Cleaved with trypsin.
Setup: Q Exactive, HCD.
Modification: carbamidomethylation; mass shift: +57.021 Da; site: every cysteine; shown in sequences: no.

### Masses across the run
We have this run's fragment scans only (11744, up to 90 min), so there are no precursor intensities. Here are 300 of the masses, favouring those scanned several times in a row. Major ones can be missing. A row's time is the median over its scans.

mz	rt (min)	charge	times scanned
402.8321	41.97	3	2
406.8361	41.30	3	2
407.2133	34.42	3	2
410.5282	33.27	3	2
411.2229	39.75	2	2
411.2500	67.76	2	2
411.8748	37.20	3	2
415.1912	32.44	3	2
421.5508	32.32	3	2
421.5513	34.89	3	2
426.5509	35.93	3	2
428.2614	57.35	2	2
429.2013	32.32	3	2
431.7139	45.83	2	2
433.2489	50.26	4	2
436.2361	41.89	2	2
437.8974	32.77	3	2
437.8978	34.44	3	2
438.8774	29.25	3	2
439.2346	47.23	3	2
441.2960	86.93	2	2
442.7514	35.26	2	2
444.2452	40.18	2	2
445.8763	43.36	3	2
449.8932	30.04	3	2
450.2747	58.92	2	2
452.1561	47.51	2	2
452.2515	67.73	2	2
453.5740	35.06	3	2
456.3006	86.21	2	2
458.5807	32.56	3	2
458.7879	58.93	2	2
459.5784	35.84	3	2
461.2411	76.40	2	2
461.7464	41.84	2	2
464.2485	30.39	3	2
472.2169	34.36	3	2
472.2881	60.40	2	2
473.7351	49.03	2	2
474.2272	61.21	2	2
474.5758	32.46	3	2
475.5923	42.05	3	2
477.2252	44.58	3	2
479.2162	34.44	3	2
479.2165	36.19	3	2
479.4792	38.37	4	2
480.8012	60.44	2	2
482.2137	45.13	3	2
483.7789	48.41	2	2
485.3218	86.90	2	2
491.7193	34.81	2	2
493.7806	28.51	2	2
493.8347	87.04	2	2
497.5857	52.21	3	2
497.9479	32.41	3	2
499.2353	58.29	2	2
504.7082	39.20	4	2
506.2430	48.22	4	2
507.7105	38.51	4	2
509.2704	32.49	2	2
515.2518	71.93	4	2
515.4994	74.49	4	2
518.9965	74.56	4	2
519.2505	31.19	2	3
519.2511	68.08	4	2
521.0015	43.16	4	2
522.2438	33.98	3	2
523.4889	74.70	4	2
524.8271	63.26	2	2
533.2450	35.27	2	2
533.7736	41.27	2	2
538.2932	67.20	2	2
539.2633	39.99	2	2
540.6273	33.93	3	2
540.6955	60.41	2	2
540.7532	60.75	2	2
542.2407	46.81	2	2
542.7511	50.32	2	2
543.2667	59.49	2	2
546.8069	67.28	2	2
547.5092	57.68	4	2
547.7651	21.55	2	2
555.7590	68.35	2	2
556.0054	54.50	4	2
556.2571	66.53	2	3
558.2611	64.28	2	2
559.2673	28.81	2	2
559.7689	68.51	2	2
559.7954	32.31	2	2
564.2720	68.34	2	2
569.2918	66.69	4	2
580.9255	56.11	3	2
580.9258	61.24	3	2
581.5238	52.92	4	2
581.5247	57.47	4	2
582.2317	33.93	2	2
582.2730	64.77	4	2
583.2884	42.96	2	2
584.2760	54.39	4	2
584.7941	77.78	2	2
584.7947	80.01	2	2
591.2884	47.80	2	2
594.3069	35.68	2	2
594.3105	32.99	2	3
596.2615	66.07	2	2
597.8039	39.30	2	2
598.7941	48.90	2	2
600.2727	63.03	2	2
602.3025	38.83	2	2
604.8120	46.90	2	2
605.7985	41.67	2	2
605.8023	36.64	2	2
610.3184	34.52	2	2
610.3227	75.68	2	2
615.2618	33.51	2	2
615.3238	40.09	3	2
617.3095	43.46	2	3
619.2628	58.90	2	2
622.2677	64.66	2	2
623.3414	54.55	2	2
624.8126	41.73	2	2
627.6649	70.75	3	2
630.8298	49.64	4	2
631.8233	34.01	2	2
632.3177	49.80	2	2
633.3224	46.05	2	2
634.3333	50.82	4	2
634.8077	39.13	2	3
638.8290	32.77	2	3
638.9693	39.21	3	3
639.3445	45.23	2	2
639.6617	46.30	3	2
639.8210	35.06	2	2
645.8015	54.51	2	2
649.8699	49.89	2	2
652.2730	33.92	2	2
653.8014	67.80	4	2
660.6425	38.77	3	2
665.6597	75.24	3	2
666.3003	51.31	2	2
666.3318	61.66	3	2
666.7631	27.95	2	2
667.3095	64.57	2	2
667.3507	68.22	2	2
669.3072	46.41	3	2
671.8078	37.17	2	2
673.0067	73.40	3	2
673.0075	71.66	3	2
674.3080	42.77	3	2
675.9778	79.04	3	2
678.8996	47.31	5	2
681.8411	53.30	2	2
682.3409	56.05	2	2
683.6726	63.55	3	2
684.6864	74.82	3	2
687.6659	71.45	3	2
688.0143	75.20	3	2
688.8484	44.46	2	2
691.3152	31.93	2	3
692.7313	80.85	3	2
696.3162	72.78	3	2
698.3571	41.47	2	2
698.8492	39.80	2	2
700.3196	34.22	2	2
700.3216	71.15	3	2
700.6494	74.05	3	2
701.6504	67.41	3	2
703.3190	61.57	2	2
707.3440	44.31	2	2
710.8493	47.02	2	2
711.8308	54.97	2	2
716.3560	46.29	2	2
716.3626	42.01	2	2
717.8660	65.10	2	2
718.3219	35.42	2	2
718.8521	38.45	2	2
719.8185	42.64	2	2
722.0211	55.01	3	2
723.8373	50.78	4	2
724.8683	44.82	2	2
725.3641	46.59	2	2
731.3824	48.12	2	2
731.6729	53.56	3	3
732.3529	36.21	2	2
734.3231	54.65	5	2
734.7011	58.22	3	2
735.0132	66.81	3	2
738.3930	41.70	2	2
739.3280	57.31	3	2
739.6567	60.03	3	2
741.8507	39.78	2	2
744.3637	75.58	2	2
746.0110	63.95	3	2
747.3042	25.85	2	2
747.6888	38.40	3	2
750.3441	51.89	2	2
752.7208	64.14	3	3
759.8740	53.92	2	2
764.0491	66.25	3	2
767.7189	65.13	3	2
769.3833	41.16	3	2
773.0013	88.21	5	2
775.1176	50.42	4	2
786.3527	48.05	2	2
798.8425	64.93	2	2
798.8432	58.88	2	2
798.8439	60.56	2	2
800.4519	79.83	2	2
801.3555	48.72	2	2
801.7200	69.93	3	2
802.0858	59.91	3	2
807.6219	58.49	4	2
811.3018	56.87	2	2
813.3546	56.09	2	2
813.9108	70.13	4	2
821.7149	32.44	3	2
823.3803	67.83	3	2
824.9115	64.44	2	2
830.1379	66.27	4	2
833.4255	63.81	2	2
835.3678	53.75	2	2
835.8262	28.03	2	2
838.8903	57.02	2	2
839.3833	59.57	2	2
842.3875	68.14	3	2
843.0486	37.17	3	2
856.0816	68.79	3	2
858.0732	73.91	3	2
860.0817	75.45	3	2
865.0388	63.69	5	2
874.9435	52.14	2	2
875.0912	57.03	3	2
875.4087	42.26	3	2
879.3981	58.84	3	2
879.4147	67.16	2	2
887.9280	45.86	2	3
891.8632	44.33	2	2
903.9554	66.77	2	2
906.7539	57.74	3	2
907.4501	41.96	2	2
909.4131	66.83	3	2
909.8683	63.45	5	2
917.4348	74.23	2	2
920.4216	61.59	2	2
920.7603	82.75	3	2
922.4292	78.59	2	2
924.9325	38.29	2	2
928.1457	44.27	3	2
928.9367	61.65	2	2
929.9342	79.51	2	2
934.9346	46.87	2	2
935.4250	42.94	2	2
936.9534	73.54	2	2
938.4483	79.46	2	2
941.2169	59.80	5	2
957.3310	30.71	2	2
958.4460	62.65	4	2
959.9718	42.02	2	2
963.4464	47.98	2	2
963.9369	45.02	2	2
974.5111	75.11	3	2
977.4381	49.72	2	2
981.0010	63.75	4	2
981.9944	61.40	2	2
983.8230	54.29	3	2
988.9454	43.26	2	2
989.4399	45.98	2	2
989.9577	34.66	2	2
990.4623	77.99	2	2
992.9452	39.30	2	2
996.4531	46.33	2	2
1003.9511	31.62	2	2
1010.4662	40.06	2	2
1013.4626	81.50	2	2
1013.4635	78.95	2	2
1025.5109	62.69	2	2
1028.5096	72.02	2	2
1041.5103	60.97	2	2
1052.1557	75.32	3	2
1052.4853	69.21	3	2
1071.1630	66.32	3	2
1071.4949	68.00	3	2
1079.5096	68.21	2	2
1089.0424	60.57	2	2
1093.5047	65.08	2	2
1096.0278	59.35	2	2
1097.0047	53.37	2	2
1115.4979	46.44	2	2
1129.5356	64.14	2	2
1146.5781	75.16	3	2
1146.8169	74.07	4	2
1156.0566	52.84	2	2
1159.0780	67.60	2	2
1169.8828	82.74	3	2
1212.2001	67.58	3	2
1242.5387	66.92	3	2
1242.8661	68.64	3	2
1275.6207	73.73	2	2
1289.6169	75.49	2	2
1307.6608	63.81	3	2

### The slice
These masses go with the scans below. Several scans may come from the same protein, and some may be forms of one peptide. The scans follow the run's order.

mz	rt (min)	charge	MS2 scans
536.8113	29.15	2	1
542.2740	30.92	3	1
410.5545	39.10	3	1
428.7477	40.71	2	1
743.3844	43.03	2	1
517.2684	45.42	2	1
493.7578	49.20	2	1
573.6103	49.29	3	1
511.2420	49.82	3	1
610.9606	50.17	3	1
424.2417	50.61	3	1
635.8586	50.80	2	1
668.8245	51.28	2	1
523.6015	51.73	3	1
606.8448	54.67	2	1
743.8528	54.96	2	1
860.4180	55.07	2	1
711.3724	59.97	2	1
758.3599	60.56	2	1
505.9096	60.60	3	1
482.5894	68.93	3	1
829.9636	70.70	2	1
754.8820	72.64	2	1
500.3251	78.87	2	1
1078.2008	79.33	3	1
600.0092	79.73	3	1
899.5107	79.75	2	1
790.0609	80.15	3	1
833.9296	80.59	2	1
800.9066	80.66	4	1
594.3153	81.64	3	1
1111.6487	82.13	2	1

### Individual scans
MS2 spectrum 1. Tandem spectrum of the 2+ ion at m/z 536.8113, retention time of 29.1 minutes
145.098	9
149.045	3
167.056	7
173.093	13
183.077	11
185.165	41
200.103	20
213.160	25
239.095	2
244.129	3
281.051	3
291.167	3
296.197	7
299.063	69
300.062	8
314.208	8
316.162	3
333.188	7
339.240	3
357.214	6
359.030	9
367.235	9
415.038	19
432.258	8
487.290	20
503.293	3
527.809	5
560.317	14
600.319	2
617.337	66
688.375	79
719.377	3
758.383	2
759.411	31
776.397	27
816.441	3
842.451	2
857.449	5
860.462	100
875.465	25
Sequences that fit:
  LVTAAGGAVTGR: 99%
Marked peaks:
145.10: internal-TA-28
173.09: internal-TA
185.17: a2
200.10: internal-AAG
213.16: b2
244.13: internal-TAA
296.20: b3-18
314.21: b3
316.16: y3-17
333.19: y3
367.24: b4-18
432.26: y4
503.29: y5
527.81: precursor-18^2+
560.32: y6
617.34: y7
688.38: y8
759.41: y9
842.45: y10-18
860.46: y10

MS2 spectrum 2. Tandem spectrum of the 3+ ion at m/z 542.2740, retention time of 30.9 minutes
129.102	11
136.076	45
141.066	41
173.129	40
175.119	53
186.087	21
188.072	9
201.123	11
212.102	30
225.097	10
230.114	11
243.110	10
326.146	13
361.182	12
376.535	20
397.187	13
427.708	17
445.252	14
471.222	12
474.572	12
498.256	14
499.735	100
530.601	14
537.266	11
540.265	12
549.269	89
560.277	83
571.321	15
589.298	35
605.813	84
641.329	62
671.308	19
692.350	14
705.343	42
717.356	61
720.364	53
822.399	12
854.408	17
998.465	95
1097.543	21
Sequences that fit:
  GGAGTALVGSHQEVADR: 99%
Marked peaks:
175.12: y1
186.09: b3
212.10: internal-AGT-18
225.10: b4-18
230.11: internal-AGT
243.11: b4
326.15: b5-18
361.18: y3
397.19: b6-18
427.71: y7^2+
471.22: y8^2+
499.74: y9^2+
540.27: y10-18^2+
549.27: y10^2+
589.30: y5
605.81: y11^2+
641.33: y12^2+
717.36: y6
720.36: y14^2+
854.41: y7
998.47: y9
1097.54: y10

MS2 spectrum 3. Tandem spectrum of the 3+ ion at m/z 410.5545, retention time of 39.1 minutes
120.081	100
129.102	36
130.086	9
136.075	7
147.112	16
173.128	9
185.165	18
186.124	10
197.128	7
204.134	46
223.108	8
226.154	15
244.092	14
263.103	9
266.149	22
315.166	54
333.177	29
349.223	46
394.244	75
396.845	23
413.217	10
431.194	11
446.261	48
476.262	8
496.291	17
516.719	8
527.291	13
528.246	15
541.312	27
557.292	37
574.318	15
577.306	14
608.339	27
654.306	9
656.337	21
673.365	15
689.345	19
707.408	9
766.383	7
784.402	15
Sequences that fit:
  KPPAFDQLEGK: 99%
Marked peaks:
120.08: imm(F)
129.10: y1-18
130.09: y1-17
147.11: y1
186.12: y2-18
204.13: y2
226.15: b2
244.09: internal-DQ
263.10: internal-FD
266.15: internal-PPA
315.17: y3-18
333.18: y3
394.24: b4
413.22: internal-PPAF
431.19: internal-PAFD
446.26: y4
528.25: internal-PPAFD
541.31: b5
557.29: y5-17
574.32: y5
656.34: b6
689.35: y6
766.38: b7-18
784.40: b7

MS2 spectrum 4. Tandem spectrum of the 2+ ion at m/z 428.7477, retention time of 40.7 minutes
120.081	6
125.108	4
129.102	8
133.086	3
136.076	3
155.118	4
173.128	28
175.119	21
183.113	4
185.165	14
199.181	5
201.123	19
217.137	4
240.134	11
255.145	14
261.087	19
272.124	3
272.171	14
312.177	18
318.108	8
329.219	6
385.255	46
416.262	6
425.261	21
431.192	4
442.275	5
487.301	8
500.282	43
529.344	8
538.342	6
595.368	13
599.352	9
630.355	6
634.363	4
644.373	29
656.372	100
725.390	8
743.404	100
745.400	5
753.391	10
Sequences that fit:
  LSGVDLPR: 99%
Marked peaks:
173.13: a2
175.12: y1
183.11: b2-18
201.12: b2
240.13: b3-18
255.15: y2-17
272.12: internal-GVD
272.17: y2
385.26: y3
500.28: y4
599.35: y5
656.37: y6
725.39: y7-18
743.40: y7

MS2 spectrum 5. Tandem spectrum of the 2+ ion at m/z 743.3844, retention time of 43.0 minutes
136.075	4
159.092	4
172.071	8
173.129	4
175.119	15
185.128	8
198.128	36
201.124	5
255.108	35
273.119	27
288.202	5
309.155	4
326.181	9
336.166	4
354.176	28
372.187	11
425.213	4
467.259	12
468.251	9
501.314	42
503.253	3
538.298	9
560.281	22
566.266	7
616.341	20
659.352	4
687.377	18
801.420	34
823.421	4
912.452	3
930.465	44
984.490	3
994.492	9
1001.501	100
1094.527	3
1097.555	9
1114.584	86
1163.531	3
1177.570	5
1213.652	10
Sequences that fit:
  GNTVLAENADGGVIR: 99%
Marked peaks:
172.07: b2
173.13: internal-TV-28
175.12: y1
185.13: internal-LA
201.12: internal-TV
255.11: b3-18
273.12: b3
288.20: y2
354.18: b4-18
372.19: b4
467.26: b5-18
501.31: y5
538.30: b6-18
616.34: y6
687.38: y7
801.42: y8
912.45: y9-18
930.47: y9
1001.50: y10
1097.56: y11-17
1114.58: y11
1213.65: y12

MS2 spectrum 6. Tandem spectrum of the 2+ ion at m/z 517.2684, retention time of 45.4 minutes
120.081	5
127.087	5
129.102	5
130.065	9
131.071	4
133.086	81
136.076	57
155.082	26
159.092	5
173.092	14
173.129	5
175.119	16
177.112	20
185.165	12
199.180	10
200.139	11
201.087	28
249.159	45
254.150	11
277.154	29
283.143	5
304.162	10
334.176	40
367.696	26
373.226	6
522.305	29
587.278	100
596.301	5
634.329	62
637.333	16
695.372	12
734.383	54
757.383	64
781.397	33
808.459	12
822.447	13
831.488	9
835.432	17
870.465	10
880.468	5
Sequences that fit:
  YLGIPGEER: 99%
Marked peaks:
127.09: internal-PG-28
136.08: imm(Y)
155.08: internal-PG
175.12: y1
249.16: a2
277.15: b2
304.16: y2
334.18: b3
587.28: y5
757.38: y7
870.47: y8

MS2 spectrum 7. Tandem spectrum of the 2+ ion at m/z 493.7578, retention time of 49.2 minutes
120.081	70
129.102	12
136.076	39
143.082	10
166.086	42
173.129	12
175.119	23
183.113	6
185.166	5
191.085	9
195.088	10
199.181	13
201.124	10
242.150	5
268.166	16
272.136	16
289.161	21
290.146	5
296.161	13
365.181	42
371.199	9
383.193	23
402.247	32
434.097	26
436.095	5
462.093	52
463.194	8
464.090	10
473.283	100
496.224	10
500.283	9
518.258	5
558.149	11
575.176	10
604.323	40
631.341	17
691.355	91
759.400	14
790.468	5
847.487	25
Sequences that fit:
  (-17.03)-QAISMAINR: 99%
Marked peaks:
173.13: internal-IS-28
175.12: y1
183.11: internal-IS-18
201.12: internal-IS
268.17: a3
272.14: y2-17
289.16: y2
296.16: b3
365.18: b4-18
383.19: b4
402.25: y3
473.28: y4
496.22: b5-18
604.32: y5
691.36: y6

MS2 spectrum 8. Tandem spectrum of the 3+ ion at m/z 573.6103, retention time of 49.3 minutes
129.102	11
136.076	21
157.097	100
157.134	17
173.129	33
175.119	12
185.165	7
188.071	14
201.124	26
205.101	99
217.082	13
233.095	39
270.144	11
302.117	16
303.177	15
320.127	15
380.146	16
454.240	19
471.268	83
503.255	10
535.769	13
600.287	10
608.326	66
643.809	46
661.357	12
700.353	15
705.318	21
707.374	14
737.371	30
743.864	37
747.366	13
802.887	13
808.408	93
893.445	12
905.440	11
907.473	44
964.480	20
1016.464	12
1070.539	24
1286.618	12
Sequences that fit:
  TMSLSEYVAEHPAQR: 99%
Marked peaks:
136.08: imm(Y)
173.13: internal-SL-28
175.12: y1
201.12: internal-SL
205.10: a2
217.08: internal-SE
233.10: b2
302.12: b3-18
303.18: y2
320.13: b3
380.15: internal-SEY
454.24: y8^2+
471.27: y4
535.77: y9^2+
600.29: y10^2+
608.33: y5
643.81: y11^2+
700.35: y12^2+
737.37: y6
743.86: y13^2+
808.41: y7
907.47: y8
1070.54: y9
1286.62: y11

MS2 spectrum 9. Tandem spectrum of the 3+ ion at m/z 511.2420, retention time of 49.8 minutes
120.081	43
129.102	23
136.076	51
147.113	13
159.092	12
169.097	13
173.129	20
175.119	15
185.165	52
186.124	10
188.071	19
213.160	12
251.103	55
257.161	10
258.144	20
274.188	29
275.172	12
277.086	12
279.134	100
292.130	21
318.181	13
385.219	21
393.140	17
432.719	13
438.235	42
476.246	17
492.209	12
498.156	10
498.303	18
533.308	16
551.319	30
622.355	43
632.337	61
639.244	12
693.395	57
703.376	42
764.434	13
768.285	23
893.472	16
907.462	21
Sequences that fit:
  DYNVM(+15.99)EAAALYQK: 99%
Marked peaks:
129.10: y1-18
136.08: imm(Y)
147.11: y1
251.10: a2
257.16: y2-18
258.14: y2-17
275.17: y2
277.09: internal-M(+15.99)E
292.13: internal-YQ
393.14: b3
438.24: y3
492.21: b4
533.31: y4-18
551.32: y4
622.36: y5
639.24: b5
693.40: y6
764.43: y7
768.29: b6
893.47: y8

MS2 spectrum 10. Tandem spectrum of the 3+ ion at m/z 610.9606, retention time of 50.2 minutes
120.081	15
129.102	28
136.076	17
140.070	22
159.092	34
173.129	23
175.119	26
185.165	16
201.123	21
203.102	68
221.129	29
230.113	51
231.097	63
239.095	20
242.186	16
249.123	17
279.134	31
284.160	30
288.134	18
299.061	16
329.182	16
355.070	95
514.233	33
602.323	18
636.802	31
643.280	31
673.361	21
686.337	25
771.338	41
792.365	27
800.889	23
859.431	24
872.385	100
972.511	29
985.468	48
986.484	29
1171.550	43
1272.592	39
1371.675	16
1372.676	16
Sequences that fit:
  TETQVTWLTQESHDR: 99%
Marked peaks:
159.09: imm(W)
173.13: internal-VT-28
175.12: y1
201.12: internal-VT
203.10: a2
230.11: internal-TQ
231.10: b2
288.13: internal-TW
329.18: internal-TQV
514.23: y4
636.80: y10^2+
643.28: y5
686.34: y11^2+
771.34: y6
800.89: y13^2+
872.39: y7
985.47: y8
1171.55: y9
1272.59: y10
1371.68: y11
1372.68: y11 M+1

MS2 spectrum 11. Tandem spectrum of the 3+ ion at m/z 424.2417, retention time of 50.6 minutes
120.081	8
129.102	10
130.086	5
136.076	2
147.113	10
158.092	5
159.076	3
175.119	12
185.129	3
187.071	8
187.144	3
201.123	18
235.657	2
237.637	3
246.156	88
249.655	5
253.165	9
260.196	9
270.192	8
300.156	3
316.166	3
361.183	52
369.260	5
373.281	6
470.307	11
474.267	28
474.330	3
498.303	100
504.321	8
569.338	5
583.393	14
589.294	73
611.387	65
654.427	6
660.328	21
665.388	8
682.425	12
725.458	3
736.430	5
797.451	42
Sequences that fit:
  IRVEIADIDAR: 99%
Marked peaks:
158.09: y1-17
159.08: internal-AD-28
175.12: y1
185.13: internal-IA
187.07: internal-AD
237.64: y4^2+
246.16: y2
249.66: b4^2+
253.17: b2-17
270.19: b2
300.16: internal-IAD
361.18: y3
369.26: b3
470.31: a4
474.27: y4
498.30: b4
583.39: a5
589.29: y5
611.39: b5
654.43: a6
660.33: y6
682.43: b6
797.45: b7

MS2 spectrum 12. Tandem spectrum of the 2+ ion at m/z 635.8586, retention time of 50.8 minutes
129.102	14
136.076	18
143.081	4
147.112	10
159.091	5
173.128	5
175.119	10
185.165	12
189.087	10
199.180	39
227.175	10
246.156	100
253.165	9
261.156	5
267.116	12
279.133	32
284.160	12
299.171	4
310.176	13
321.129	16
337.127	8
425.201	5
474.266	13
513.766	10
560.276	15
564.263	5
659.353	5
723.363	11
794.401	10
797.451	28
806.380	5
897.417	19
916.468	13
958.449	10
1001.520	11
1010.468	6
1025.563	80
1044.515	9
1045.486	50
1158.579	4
Same neutral mass as scan 11, in a different charge state and at about the same time. Recurring here: that scan's b7, y1, y2 and y4.
Sequences that fit:
  IRVEIADIDAR: 90%
Marked peaks:
175.12: y1
246.16: y2
253.17: b2-17
474.27: y4
797.45: b7
1001.52: y9
1025.56: b9

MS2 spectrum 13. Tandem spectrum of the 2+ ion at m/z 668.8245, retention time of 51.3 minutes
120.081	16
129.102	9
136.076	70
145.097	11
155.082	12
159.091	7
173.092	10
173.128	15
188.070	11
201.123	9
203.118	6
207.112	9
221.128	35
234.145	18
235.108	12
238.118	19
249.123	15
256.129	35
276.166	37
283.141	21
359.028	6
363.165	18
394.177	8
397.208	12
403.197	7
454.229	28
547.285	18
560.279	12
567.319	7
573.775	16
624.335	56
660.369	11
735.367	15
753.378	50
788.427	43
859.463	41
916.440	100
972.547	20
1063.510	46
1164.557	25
Sequences that fit:
  ATTFYEGLGYSK: 99%
Marked peaks:
120.08: imm(F)
129.10: y1-18
136.08: imm(Y)
145.10: a2
155.08: b2-18
173.09: b2
221.13: internal-TF-28
234.15: y2
249.12: internal-TF
256.13: b3-18
397.21: y3
403.20: b4-18
454.23: y4
567.32: y5
573.78: y10-18^2+
624.34: y6
735.37: y7-18
753.38: y7
916.44: y8
1063.51: y9
1164.56: y10
Probable second peptide in the scan: YAQLAGALGVDTR/2 at m/z 667.86, with b2 235.11, y2 276.17, b3 363.17, b5 547.29, y6 660.37, b8 788.43, y9 859.46, y10 972.55

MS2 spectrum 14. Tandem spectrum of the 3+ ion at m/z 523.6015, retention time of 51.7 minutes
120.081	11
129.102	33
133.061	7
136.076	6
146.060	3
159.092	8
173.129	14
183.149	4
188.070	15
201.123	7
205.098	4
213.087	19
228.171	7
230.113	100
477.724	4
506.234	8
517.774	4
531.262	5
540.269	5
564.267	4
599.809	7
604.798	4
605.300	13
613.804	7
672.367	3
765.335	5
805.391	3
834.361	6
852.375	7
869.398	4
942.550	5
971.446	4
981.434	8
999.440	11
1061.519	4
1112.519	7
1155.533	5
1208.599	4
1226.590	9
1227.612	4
Sequences that fit:
  VKPGDHVVCSFIPN: 90%
Marked peaks:
120.08: imm(F)
133.06: y1
213.09: y2-17
228.17: b2
230.11: y2
506.23: internal-PGDHV
531.26: b10-18^2+
540.27: b10^2+
604.80: b11-18^2+
605.30: internal-PGDHVV
613.80: b11^2+
1061.52: b10-18
1208.60: b11-18
1226.59: b11

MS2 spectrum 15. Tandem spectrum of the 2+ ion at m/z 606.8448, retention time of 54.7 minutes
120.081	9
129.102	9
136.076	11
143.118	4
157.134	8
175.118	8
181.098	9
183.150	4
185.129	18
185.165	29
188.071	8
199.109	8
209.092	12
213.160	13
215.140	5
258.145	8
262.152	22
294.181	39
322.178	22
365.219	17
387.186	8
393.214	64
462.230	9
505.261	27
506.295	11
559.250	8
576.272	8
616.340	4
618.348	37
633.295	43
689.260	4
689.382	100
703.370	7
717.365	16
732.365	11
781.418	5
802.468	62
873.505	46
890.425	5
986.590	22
Sequences that fit:
  EPIALALTQEK: 99%
Marked peaks:
129.10: y1-18
157.13: internal-IA-28
185.13: internal-IA
199.11: a2
209.09: b2-18
215.14: internal-LT
258.15: y2-18
322.18: b3-18
387.19: y3-17
393.21: b4-18
505.26: y4
506.30: b5-18
618.35: y5
689.38: y6
802.47: y7
873.51: y8
986.59: y9

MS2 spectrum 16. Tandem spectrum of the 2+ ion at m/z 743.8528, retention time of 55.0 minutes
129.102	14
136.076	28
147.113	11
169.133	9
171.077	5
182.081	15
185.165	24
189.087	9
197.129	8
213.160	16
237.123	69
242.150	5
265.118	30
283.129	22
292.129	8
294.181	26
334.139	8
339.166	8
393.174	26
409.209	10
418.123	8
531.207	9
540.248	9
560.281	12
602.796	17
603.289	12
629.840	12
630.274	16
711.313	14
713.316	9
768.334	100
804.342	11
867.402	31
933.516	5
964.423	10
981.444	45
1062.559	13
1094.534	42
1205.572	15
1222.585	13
Sequences that fit:
  TYQLNVGGNMDFK: 99%
Marked peaks:
129.10: y1-18
136.08: imm(Y)
147.11: y1
237.12: a2
242.15: internal-QL
265.12: b2
292.13: internal-YQ
294.18: y2
393.17: b3
409.21: y3
540.25: y4
602.80: y11-18^2+
711.31: y6
768.33: y7
867.40: y8
964.42: y9-17
981.44: y9
1094.53: y10
1205.57: y11-17
1222.59: y11

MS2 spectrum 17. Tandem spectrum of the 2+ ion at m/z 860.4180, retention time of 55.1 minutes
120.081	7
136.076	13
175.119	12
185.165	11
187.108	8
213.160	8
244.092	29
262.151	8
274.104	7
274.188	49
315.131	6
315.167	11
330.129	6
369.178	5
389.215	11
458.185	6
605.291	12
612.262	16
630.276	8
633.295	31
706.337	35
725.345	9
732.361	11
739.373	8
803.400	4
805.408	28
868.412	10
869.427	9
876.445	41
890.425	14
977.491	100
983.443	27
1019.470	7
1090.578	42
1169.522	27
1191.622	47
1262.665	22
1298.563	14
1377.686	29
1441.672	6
Sequences that fit:
  GADVDATITAVTTDDVR: 90%
Marked peaks:
175.12: y1
244.09: b3
274.19: y2
330.13: internal-DVD
389.22: y3
458.19: b5
605.29: y5
612.26: b7-18
630.28: b7
706.34: y6
725.35: b8-18
805.41: y7
876.45: y8
977.49: y9
1090.58: y10
1191.62: y11
1262.67: y12
1377.69: y13

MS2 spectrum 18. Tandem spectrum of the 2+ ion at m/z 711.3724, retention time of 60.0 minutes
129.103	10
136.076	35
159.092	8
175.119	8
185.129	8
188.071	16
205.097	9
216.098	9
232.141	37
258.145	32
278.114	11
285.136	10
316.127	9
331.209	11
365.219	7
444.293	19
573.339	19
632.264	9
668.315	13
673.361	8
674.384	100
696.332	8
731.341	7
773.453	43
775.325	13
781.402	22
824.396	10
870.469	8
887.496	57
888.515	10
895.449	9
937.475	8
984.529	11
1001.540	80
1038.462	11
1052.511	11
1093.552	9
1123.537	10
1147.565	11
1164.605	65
Sequences that fit:
  SGIYNNVTELVGR: 99%
Marked peaks:
136.08: imm(Y)
175.12: y1
232.14: y2
258.15: b3
278.11: internal-YN
331.21: y3
444.29: y4
573.34: y5
632.26: b6-17
674.38: y6
731.34: b7-17
773.45: y7
870.47: y8-17
887.50: y8
1001.54: y9
1164.61: y10

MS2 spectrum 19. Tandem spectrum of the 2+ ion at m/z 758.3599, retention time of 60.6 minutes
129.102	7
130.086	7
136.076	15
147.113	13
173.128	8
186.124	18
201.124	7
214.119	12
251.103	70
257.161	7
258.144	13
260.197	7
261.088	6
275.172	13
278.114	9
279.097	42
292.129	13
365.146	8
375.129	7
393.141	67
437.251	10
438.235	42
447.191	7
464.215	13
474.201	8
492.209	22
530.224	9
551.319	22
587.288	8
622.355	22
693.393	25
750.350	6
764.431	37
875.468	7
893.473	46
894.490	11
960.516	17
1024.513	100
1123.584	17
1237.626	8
Relative to scan 9, the neutral mass is about 16.00 Da lighter. The peaks in common include scan 9's y1, y2, y3, y4, y5, y6, y7 and y8.
Sequences that fit:
  DYNVMEAAALYQK: 99%
Marked peaks:
129.10: y1-18
130.09: y1-17
136.08: imm(Y)
147.11: y1
186.12: internal-NV-28
214.12: internal-NV
251.10: a2
257.16: y2-18
258.14: y2-17
261.09: b2-18
275.17: y2
278.11: internal-YN
279.10: b2
292.13: internal-YQ
365.15: a3
375.13: b3-18
393.14: b3
438.24: y3
464.22: a4
474.20: b4-18
492.21: b4
551.32: y4
622.36: y5
693.39: y6
764.43: y7
875.47: y8-18
893.47: y8
1024.51: y9
1123.58: y10
1237.63: y11

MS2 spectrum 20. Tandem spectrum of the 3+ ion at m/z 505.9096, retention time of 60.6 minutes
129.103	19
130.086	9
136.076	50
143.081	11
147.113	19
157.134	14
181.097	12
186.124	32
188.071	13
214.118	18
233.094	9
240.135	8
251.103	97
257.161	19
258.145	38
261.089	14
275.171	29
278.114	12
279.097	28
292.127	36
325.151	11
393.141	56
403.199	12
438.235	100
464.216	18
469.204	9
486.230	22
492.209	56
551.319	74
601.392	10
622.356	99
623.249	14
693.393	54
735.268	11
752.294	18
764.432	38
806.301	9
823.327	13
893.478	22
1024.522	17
Same neutral mass as scan 19, at another charge and at about the same time. Recurring here: scan 19's y2, y3, y4, y5, y6, y7, y8 and y9.
Sequences that fit:
  DYNVMEAAALYQK: 99%
Marked peaks:
129.10: y1-18
130.09: y1-17
136.08: imm(Y)
143.08: internal-AA
147.11: y1
186.12: internal-NV-28
214.12: internal-NV
251.10: a2
257.16: y2-18
258.15: y2-17
261.09: b2-18
275.17: y2
278.11: internal-YN
279.10: b2
292.13: internal-YQ
393.14: b3
438.24: y3
464.22: a4
492.21: b4
551.32: y4
622.36: y5
623.25: b5
693.39: y6
735.27: b6-17
752.29: b6
764.43: y7
806.30: b7-17
823.33: b7
893.48: y8
1024.52: y9

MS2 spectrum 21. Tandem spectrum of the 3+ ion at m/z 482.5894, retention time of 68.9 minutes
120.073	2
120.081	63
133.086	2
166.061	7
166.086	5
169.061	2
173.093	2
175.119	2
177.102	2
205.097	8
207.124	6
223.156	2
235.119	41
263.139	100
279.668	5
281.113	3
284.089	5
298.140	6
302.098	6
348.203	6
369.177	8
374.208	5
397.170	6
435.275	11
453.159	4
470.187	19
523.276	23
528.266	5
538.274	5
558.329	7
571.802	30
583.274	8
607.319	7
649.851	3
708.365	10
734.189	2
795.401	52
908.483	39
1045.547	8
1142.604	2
Sequences that fit:
  FGVPHISTGDLFR: 99%
Marked peaks:
120.08: imm(F)
175.12: y1
177.10: a2
205.10: b2
207.12: internal-PH-28
235.12: internal-PH
348.20: internal-PHI
435.28: y3
523.28: y9^2+
538.27: b5
571.80: y10^2+
607.32: y5
649.85: y12^2+
708.37: y6
795.40: y7
908.48: y8
1045.55: y9
1142.60: y10

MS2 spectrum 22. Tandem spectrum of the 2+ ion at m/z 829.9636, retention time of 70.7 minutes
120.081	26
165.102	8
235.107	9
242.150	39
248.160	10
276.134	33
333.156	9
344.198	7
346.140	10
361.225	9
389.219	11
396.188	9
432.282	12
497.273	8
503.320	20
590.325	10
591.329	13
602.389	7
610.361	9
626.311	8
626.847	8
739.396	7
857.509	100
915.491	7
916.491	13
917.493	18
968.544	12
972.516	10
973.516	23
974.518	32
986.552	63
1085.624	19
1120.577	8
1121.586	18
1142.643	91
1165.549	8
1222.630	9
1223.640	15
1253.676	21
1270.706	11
Sequences that fit:
  AGIFQGVEPSAVAALTK: 90%
Marked peaks:
120.08: imm(F)
242.15: b3
248.16: y2
276.13: internal-FQ
333.16: internal-FQG
361.23: a4
389.22: b4
432.28: y4
497.27: internal-PSAVAA
503.32: y5
602.39: y6
626.85: y13-18^2+
857.51: y9
968.54: y10-18
986.55: y10
1085.62: y11
1142.64: y12
1253.68: y13-17
1270.71: y13

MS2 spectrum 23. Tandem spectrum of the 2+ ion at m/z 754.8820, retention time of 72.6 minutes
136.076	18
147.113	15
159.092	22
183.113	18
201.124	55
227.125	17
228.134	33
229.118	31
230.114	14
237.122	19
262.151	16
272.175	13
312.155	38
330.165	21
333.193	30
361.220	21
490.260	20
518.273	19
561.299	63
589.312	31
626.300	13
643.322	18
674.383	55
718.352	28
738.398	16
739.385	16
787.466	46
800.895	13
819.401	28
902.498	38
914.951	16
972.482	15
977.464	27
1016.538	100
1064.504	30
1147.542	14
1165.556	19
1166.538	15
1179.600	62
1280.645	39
Sequences that fit:
  DLTYNDLLAEVSR: 99%
Marked peaks:
136.08: imm(Y)
201.12: a2
229.12: b2
262.15: y2
312.16: b3-18
330.17: b3
361.22: y3
490.26: y4
561.30: y5
674.38: y6
787.47: y7
902.50: y8
1016.54: y9
1179.60: y10
1280.65: y11

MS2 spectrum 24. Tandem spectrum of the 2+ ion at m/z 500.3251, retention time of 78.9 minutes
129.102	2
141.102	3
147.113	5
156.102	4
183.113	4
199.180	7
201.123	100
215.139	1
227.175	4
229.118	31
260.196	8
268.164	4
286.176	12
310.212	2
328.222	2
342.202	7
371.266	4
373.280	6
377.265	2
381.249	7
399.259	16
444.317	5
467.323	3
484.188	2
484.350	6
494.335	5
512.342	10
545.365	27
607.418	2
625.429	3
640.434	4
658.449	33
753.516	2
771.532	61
Sequences that fit:
  DILLTALLK: 99%
Marked peaks:
129.10: y1-18
147.11: y1
199.18: internal-IL-28
201.12: a2
215.14: internal-LT
227.18: internal-IL
229.12: b2
260.20: y2
268.16: internal-LTA-18
286.18: internal-LTA
310.21: internal-LLT-18
328.22: internal-LLT
342.20: b3
373.28: y3
377.27: y7-18^2+
399.26: internal-LLTA
444.32: y4
545.37: y5
640.43: y6-18
658.45: y6
753.52: y7-18
771.53: y7

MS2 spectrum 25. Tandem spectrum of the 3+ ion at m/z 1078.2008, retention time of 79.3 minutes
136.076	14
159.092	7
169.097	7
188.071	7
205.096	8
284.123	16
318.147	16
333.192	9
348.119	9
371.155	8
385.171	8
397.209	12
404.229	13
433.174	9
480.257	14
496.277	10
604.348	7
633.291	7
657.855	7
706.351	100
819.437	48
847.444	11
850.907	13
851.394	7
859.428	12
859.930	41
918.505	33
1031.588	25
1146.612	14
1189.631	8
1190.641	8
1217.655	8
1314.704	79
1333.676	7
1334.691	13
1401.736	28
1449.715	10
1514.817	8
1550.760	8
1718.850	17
Sequences that fit:
  M(+15.99)GIDSGLM(+15.99)GLGHSSITELSPADLVIPEGFTR: 90%
Marked peaks:
169.10: internal-PA
205.10: internal-GF
284.12: internal-PAD
318.15: b3
371.16: internal-SPAD
397.21: internal-PADL
433.17: b4
480.26: y4
496.28: internal-PADLV
657.86: y12^2+
706.35: y6
819.44: y7
918.51: y8
1031.59: y9
1146.61: y10
1189.63: y23-18^2+
1217.66: y11
1314.70: y12
1401.74: y13
1449.72: y28-17^2+
1514.82: y14

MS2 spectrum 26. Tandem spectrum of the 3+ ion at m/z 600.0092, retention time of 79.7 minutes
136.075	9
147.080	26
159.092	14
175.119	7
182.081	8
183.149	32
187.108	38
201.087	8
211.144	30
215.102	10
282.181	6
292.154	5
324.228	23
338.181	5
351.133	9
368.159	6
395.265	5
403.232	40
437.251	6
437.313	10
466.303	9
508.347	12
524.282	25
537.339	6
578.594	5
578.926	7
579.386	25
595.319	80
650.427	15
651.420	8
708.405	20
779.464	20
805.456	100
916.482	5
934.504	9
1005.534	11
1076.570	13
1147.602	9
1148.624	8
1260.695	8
Sequences that fit:
  DVPLILAAAEPIASVYR: 99%
Marked peaks:
136.08: imm(Y)
175.12: y1
183.15: internal-PL-28
187.11: a2
201.09: internal-AE
211.14: internal-PL
215.10: b2
282.18: internal-PIA
324.23: internal-PLI
338.18: y2
403.23: y7^2+
437.25: y3
437.31: internal-PLIL
508.35: internal-PLILA
524.28: y4
579.39: internal-PLILAA
595.32: y5
708.41: y6
805.46: y7
916.48: y8-18
934.50: y8
1005.53: y9
1076.57: y10
1147.60: y11
1260.70: y12

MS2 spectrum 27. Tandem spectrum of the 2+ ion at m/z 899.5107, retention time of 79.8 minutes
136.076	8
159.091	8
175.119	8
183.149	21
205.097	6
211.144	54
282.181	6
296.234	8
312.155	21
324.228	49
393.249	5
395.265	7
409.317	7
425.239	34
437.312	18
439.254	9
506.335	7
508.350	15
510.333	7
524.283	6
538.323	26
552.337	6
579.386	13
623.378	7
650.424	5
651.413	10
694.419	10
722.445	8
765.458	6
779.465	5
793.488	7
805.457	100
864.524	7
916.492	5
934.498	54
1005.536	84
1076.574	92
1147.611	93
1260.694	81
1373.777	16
The same neutral mass as scan 26, at another charge and at about the same time. The peaks in common include scan 26's y1, y4, y7, y8, y9, y10, y11 and y12.
Sequences that fit:
  DVPLILAAAEPIASVYR: 99%
Marked peaks:
136.08: imm(Y)
175.12: y1
183.15: internal-PL-28
211.14: internal-PL
282.18: internal-PIA
312.16: b3
324.23: internal-PLI
425.24: b4
437.31: internal-PLIL
508.35: internal-PLILA
524.28: y4
538.32: b5
579.39: internal-PLILAA
651.41: b6
722.45: b7
793.49: b8
805.46: y7
864.52: b9
916.49: y8-18
934.50: y8
1005.54: y9
1076.57: y10
1147.61: y11
1260.69: y12
1373.78: y13

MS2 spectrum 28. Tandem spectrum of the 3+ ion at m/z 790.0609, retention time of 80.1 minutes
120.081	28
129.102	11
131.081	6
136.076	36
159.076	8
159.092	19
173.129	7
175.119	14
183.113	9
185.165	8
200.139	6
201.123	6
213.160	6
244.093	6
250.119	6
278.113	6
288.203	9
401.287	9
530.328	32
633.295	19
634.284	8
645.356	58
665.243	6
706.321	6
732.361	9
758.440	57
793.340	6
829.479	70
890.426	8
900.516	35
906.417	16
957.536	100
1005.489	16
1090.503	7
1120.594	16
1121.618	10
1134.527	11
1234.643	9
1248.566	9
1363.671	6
Sequences that fit:
  ASFDDEKLVENYGAALDEILR: 99%
Marked peaks:
120.08: imm(F)
131.08: a2
136.08: imm(Y)
159.08: b2
175.12: y1
185.17: internal-LV-28
213.16: internal-LV
244.09: internal-EN
250.12: internal-NY-28
278.11: internal-NY
288.20: y2
401.29: y3
530.33: y4
645.36: y5
665.24: b6
706.32: b12^2+
758.44: y6
793.34: b7
829.48: y7
900.52: y8
906.42: b8
957.54: y9
1005.49: b9
1120.59: y10
1134.53: b10
1234.64: y11
1248.57: b11
1363.67: y12

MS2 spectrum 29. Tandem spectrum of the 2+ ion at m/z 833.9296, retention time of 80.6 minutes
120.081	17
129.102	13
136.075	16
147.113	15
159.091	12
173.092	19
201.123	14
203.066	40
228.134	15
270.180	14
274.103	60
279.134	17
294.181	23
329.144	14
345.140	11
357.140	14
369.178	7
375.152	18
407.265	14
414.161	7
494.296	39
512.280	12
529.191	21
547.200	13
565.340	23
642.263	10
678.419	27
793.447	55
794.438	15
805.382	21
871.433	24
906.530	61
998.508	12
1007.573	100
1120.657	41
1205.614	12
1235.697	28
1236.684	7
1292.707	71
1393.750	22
Sequences that fit:
  SDATGDLTLDLASIFK: 99%
Marked peaks:
120.08: imm(F)
129.10: y1-18
147.11: y1
173.09: internal-AT
201.12: internal-SI
203.07: b2
274.10: b3
294.18: y2
345.14: internal-DATG
357.14: b4-18
375.15: b4
407.27: y3
414.16: b5-18
494.30: y4
529.19: b6-18
547.20: b6
565.34: y5
678.42: y6
793.45: y7
906.53: y8
1007.57: y9
1120.66: y10
1235.70: y11
1292.71: y12
1393.75: y13

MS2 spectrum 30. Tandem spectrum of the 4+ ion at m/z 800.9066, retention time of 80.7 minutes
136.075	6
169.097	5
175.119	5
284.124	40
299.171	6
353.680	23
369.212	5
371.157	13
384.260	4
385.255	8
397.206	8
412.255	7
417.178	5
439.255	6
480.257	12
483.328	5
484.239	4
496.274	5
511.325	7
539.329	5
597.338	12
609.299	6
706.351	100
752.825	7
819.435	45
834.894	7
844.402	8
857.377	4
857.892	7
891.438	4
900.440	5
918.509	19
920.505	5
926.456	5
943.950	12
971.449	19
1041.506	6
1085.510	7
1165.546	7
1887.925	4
Relative to scan 25, this peptide measures about 31.98 Da lighter. Shared peaks include that scan's y4, y6, y7 and y8.
Sequences that fit:
  MGIDSGLMGLGHSSITELSPADLVIPEGFTR: 90%
Marked peaks:
169.10: internal-PA
175.12: y1
284.12: internal-PAD
353.68: y6^2+
369.21: internal-LSPA
371.16: internal-SPAD
397.21: internal-PADL
417.18: b4
439.26: internal-VIPE
480.26: y4
496.27: internal-PADLV
609.30: y5
706.35: y6
819.44: y7
834.89: b17-18^2+
891.44: b18-18^2+
900.44: b18^2+
918.51: y8
920.51: y17-18^2+
943.95: b19^2+
1085.51: b22^2+

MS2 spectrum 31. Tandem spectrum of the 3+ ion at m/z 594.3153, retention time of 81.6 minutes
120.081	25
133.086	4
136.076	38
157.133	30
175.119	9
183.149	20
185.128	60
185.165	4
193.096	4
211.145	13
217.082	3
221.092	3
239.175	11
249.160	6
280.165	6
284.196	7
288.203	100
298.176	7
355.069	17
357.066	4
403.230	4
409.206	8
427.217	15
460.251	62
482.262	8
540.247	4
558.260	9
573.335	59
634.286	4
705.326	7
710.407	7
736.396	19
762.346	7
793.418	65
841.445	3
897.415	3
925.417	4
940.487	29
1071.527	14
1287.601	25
Sequences that fit:
  ALVPLSEMFGYIGDLR: 99%
Marked peaks:
120.08: imm(F)
136.08: imm(Y)
157.13: a2
175.12: y1
183.15: internal-PL-28
185.13: b2
193.10: internal-GY-28
211.15: internal-PL
217.08: internal-SE
221.09: internal-GY
280.17: internal-PLS-18
284.20: b3
288.20: y2
298.18: internal-PLS
403.23: y3
427.22: internal-PLSE
460.25: y4
558.26: internal-PLSEM
573.34: y5
705.33: internal-PLSEMF
710.41: b7
736.40: y6
793.42: y7
841.45: b8
940.49: y8
1071.53: y9
1287.60: y11

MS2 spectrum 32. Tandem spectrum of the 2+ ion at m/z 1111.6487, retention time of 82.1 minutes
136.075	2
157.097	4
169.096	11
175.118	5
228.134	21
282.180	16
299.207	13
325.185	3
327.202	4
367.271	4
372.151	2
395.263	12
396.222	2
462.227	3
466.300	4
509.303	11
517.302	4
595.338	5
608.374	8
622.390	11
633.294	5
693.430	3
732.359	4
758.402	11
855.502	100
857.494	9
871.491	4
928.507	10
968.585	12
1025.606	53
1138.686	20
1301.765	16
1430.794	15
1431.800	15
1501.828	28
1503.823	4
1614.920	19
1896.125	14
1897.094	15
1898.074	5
Sequences that fit:
  VGAVPAIIAEYLGIPQLTQLR: 99%
Marked peaks:
136.08: imm(Y)
157.10: b2
169.10: internal-PA
175.12: y1
228.13: b3
282.18: internal-PAI
299.21: a4
325.19: internal-GAVP
327.20: b4
395.26: internal-PAII
396.22: internal-GIPQ
466.30: internal-PAIIA
517.30: y4
595.34: internal-PAIIAE
608.37: b7
855.50: y7
968.59: y8
1025.61: y9
1138.69: y10
1430.79: y12
1431.80: y12 M+1
1501.83: y13
1614.92: y14

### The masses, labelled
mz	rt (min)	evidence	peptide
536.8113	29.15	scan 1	LVTAAGGAVTGR
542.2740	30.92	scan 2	GGAGTALVGSHQEVADR
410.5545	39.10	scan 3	KPPAFDQLEGK
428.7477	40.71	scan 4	LSGVDLPR
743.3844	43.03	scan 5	GNTVLAENADGGVIR
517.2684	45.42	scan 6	YLGIPGEER
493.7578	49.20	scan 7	(-17.03)-QAISMAINR
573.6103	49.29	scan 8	TMSLSEYVAEHPAQR
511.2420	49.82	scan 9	DYNVM(+15.99)EAAALYQK
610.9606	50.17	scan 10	TETQVTWLTQESHDR
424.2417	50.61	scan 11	IRVEIADIDAR
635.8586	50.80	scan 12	IRVEIADIDAR
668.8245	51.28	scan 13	ATTFYEGLGYSK
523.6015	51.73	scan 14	VKPGDHVVCSFIPN
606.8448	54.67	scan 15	EPIALALTQEK
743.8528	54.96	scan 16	TYQLNVGGNMDFK
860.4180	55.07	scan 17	GADVDATITAVTTDDVR
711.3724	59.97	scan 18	SGIYNNVTELVGR
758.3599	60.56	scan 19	DYNVMEAAALYQK
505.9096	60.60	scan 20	DYNVMEAAALYQK
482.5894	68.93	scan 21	FGVPHISTGDLFR
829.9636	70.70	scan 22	AGIFQGVEPSAVAALTK
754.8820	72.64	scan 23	DLTYNDLLAEVSR
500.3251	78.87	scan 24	DILLTALLK
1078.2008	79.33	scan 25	M(+15.99)GIDSGLM(+15.99)GLGHSSITELSPADLVIPEGFTR
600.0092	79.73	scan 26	DVPLILAAAEPIASVYR
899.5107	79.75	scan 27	DVPLILAAAEPIASVYR
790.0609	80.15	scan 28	ASFDDEKLVENYGAALDEILR
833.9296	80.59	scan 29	SDATGDLTLDLASIFK
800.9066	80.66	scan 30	MGIDSGLMGLGHSSITELSPADLVIPEGFTR
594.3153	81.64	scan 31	ALVPLSEMFGYIGDLR
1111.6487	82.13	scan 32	VGAVPAIIAEYLGIPQLTQLR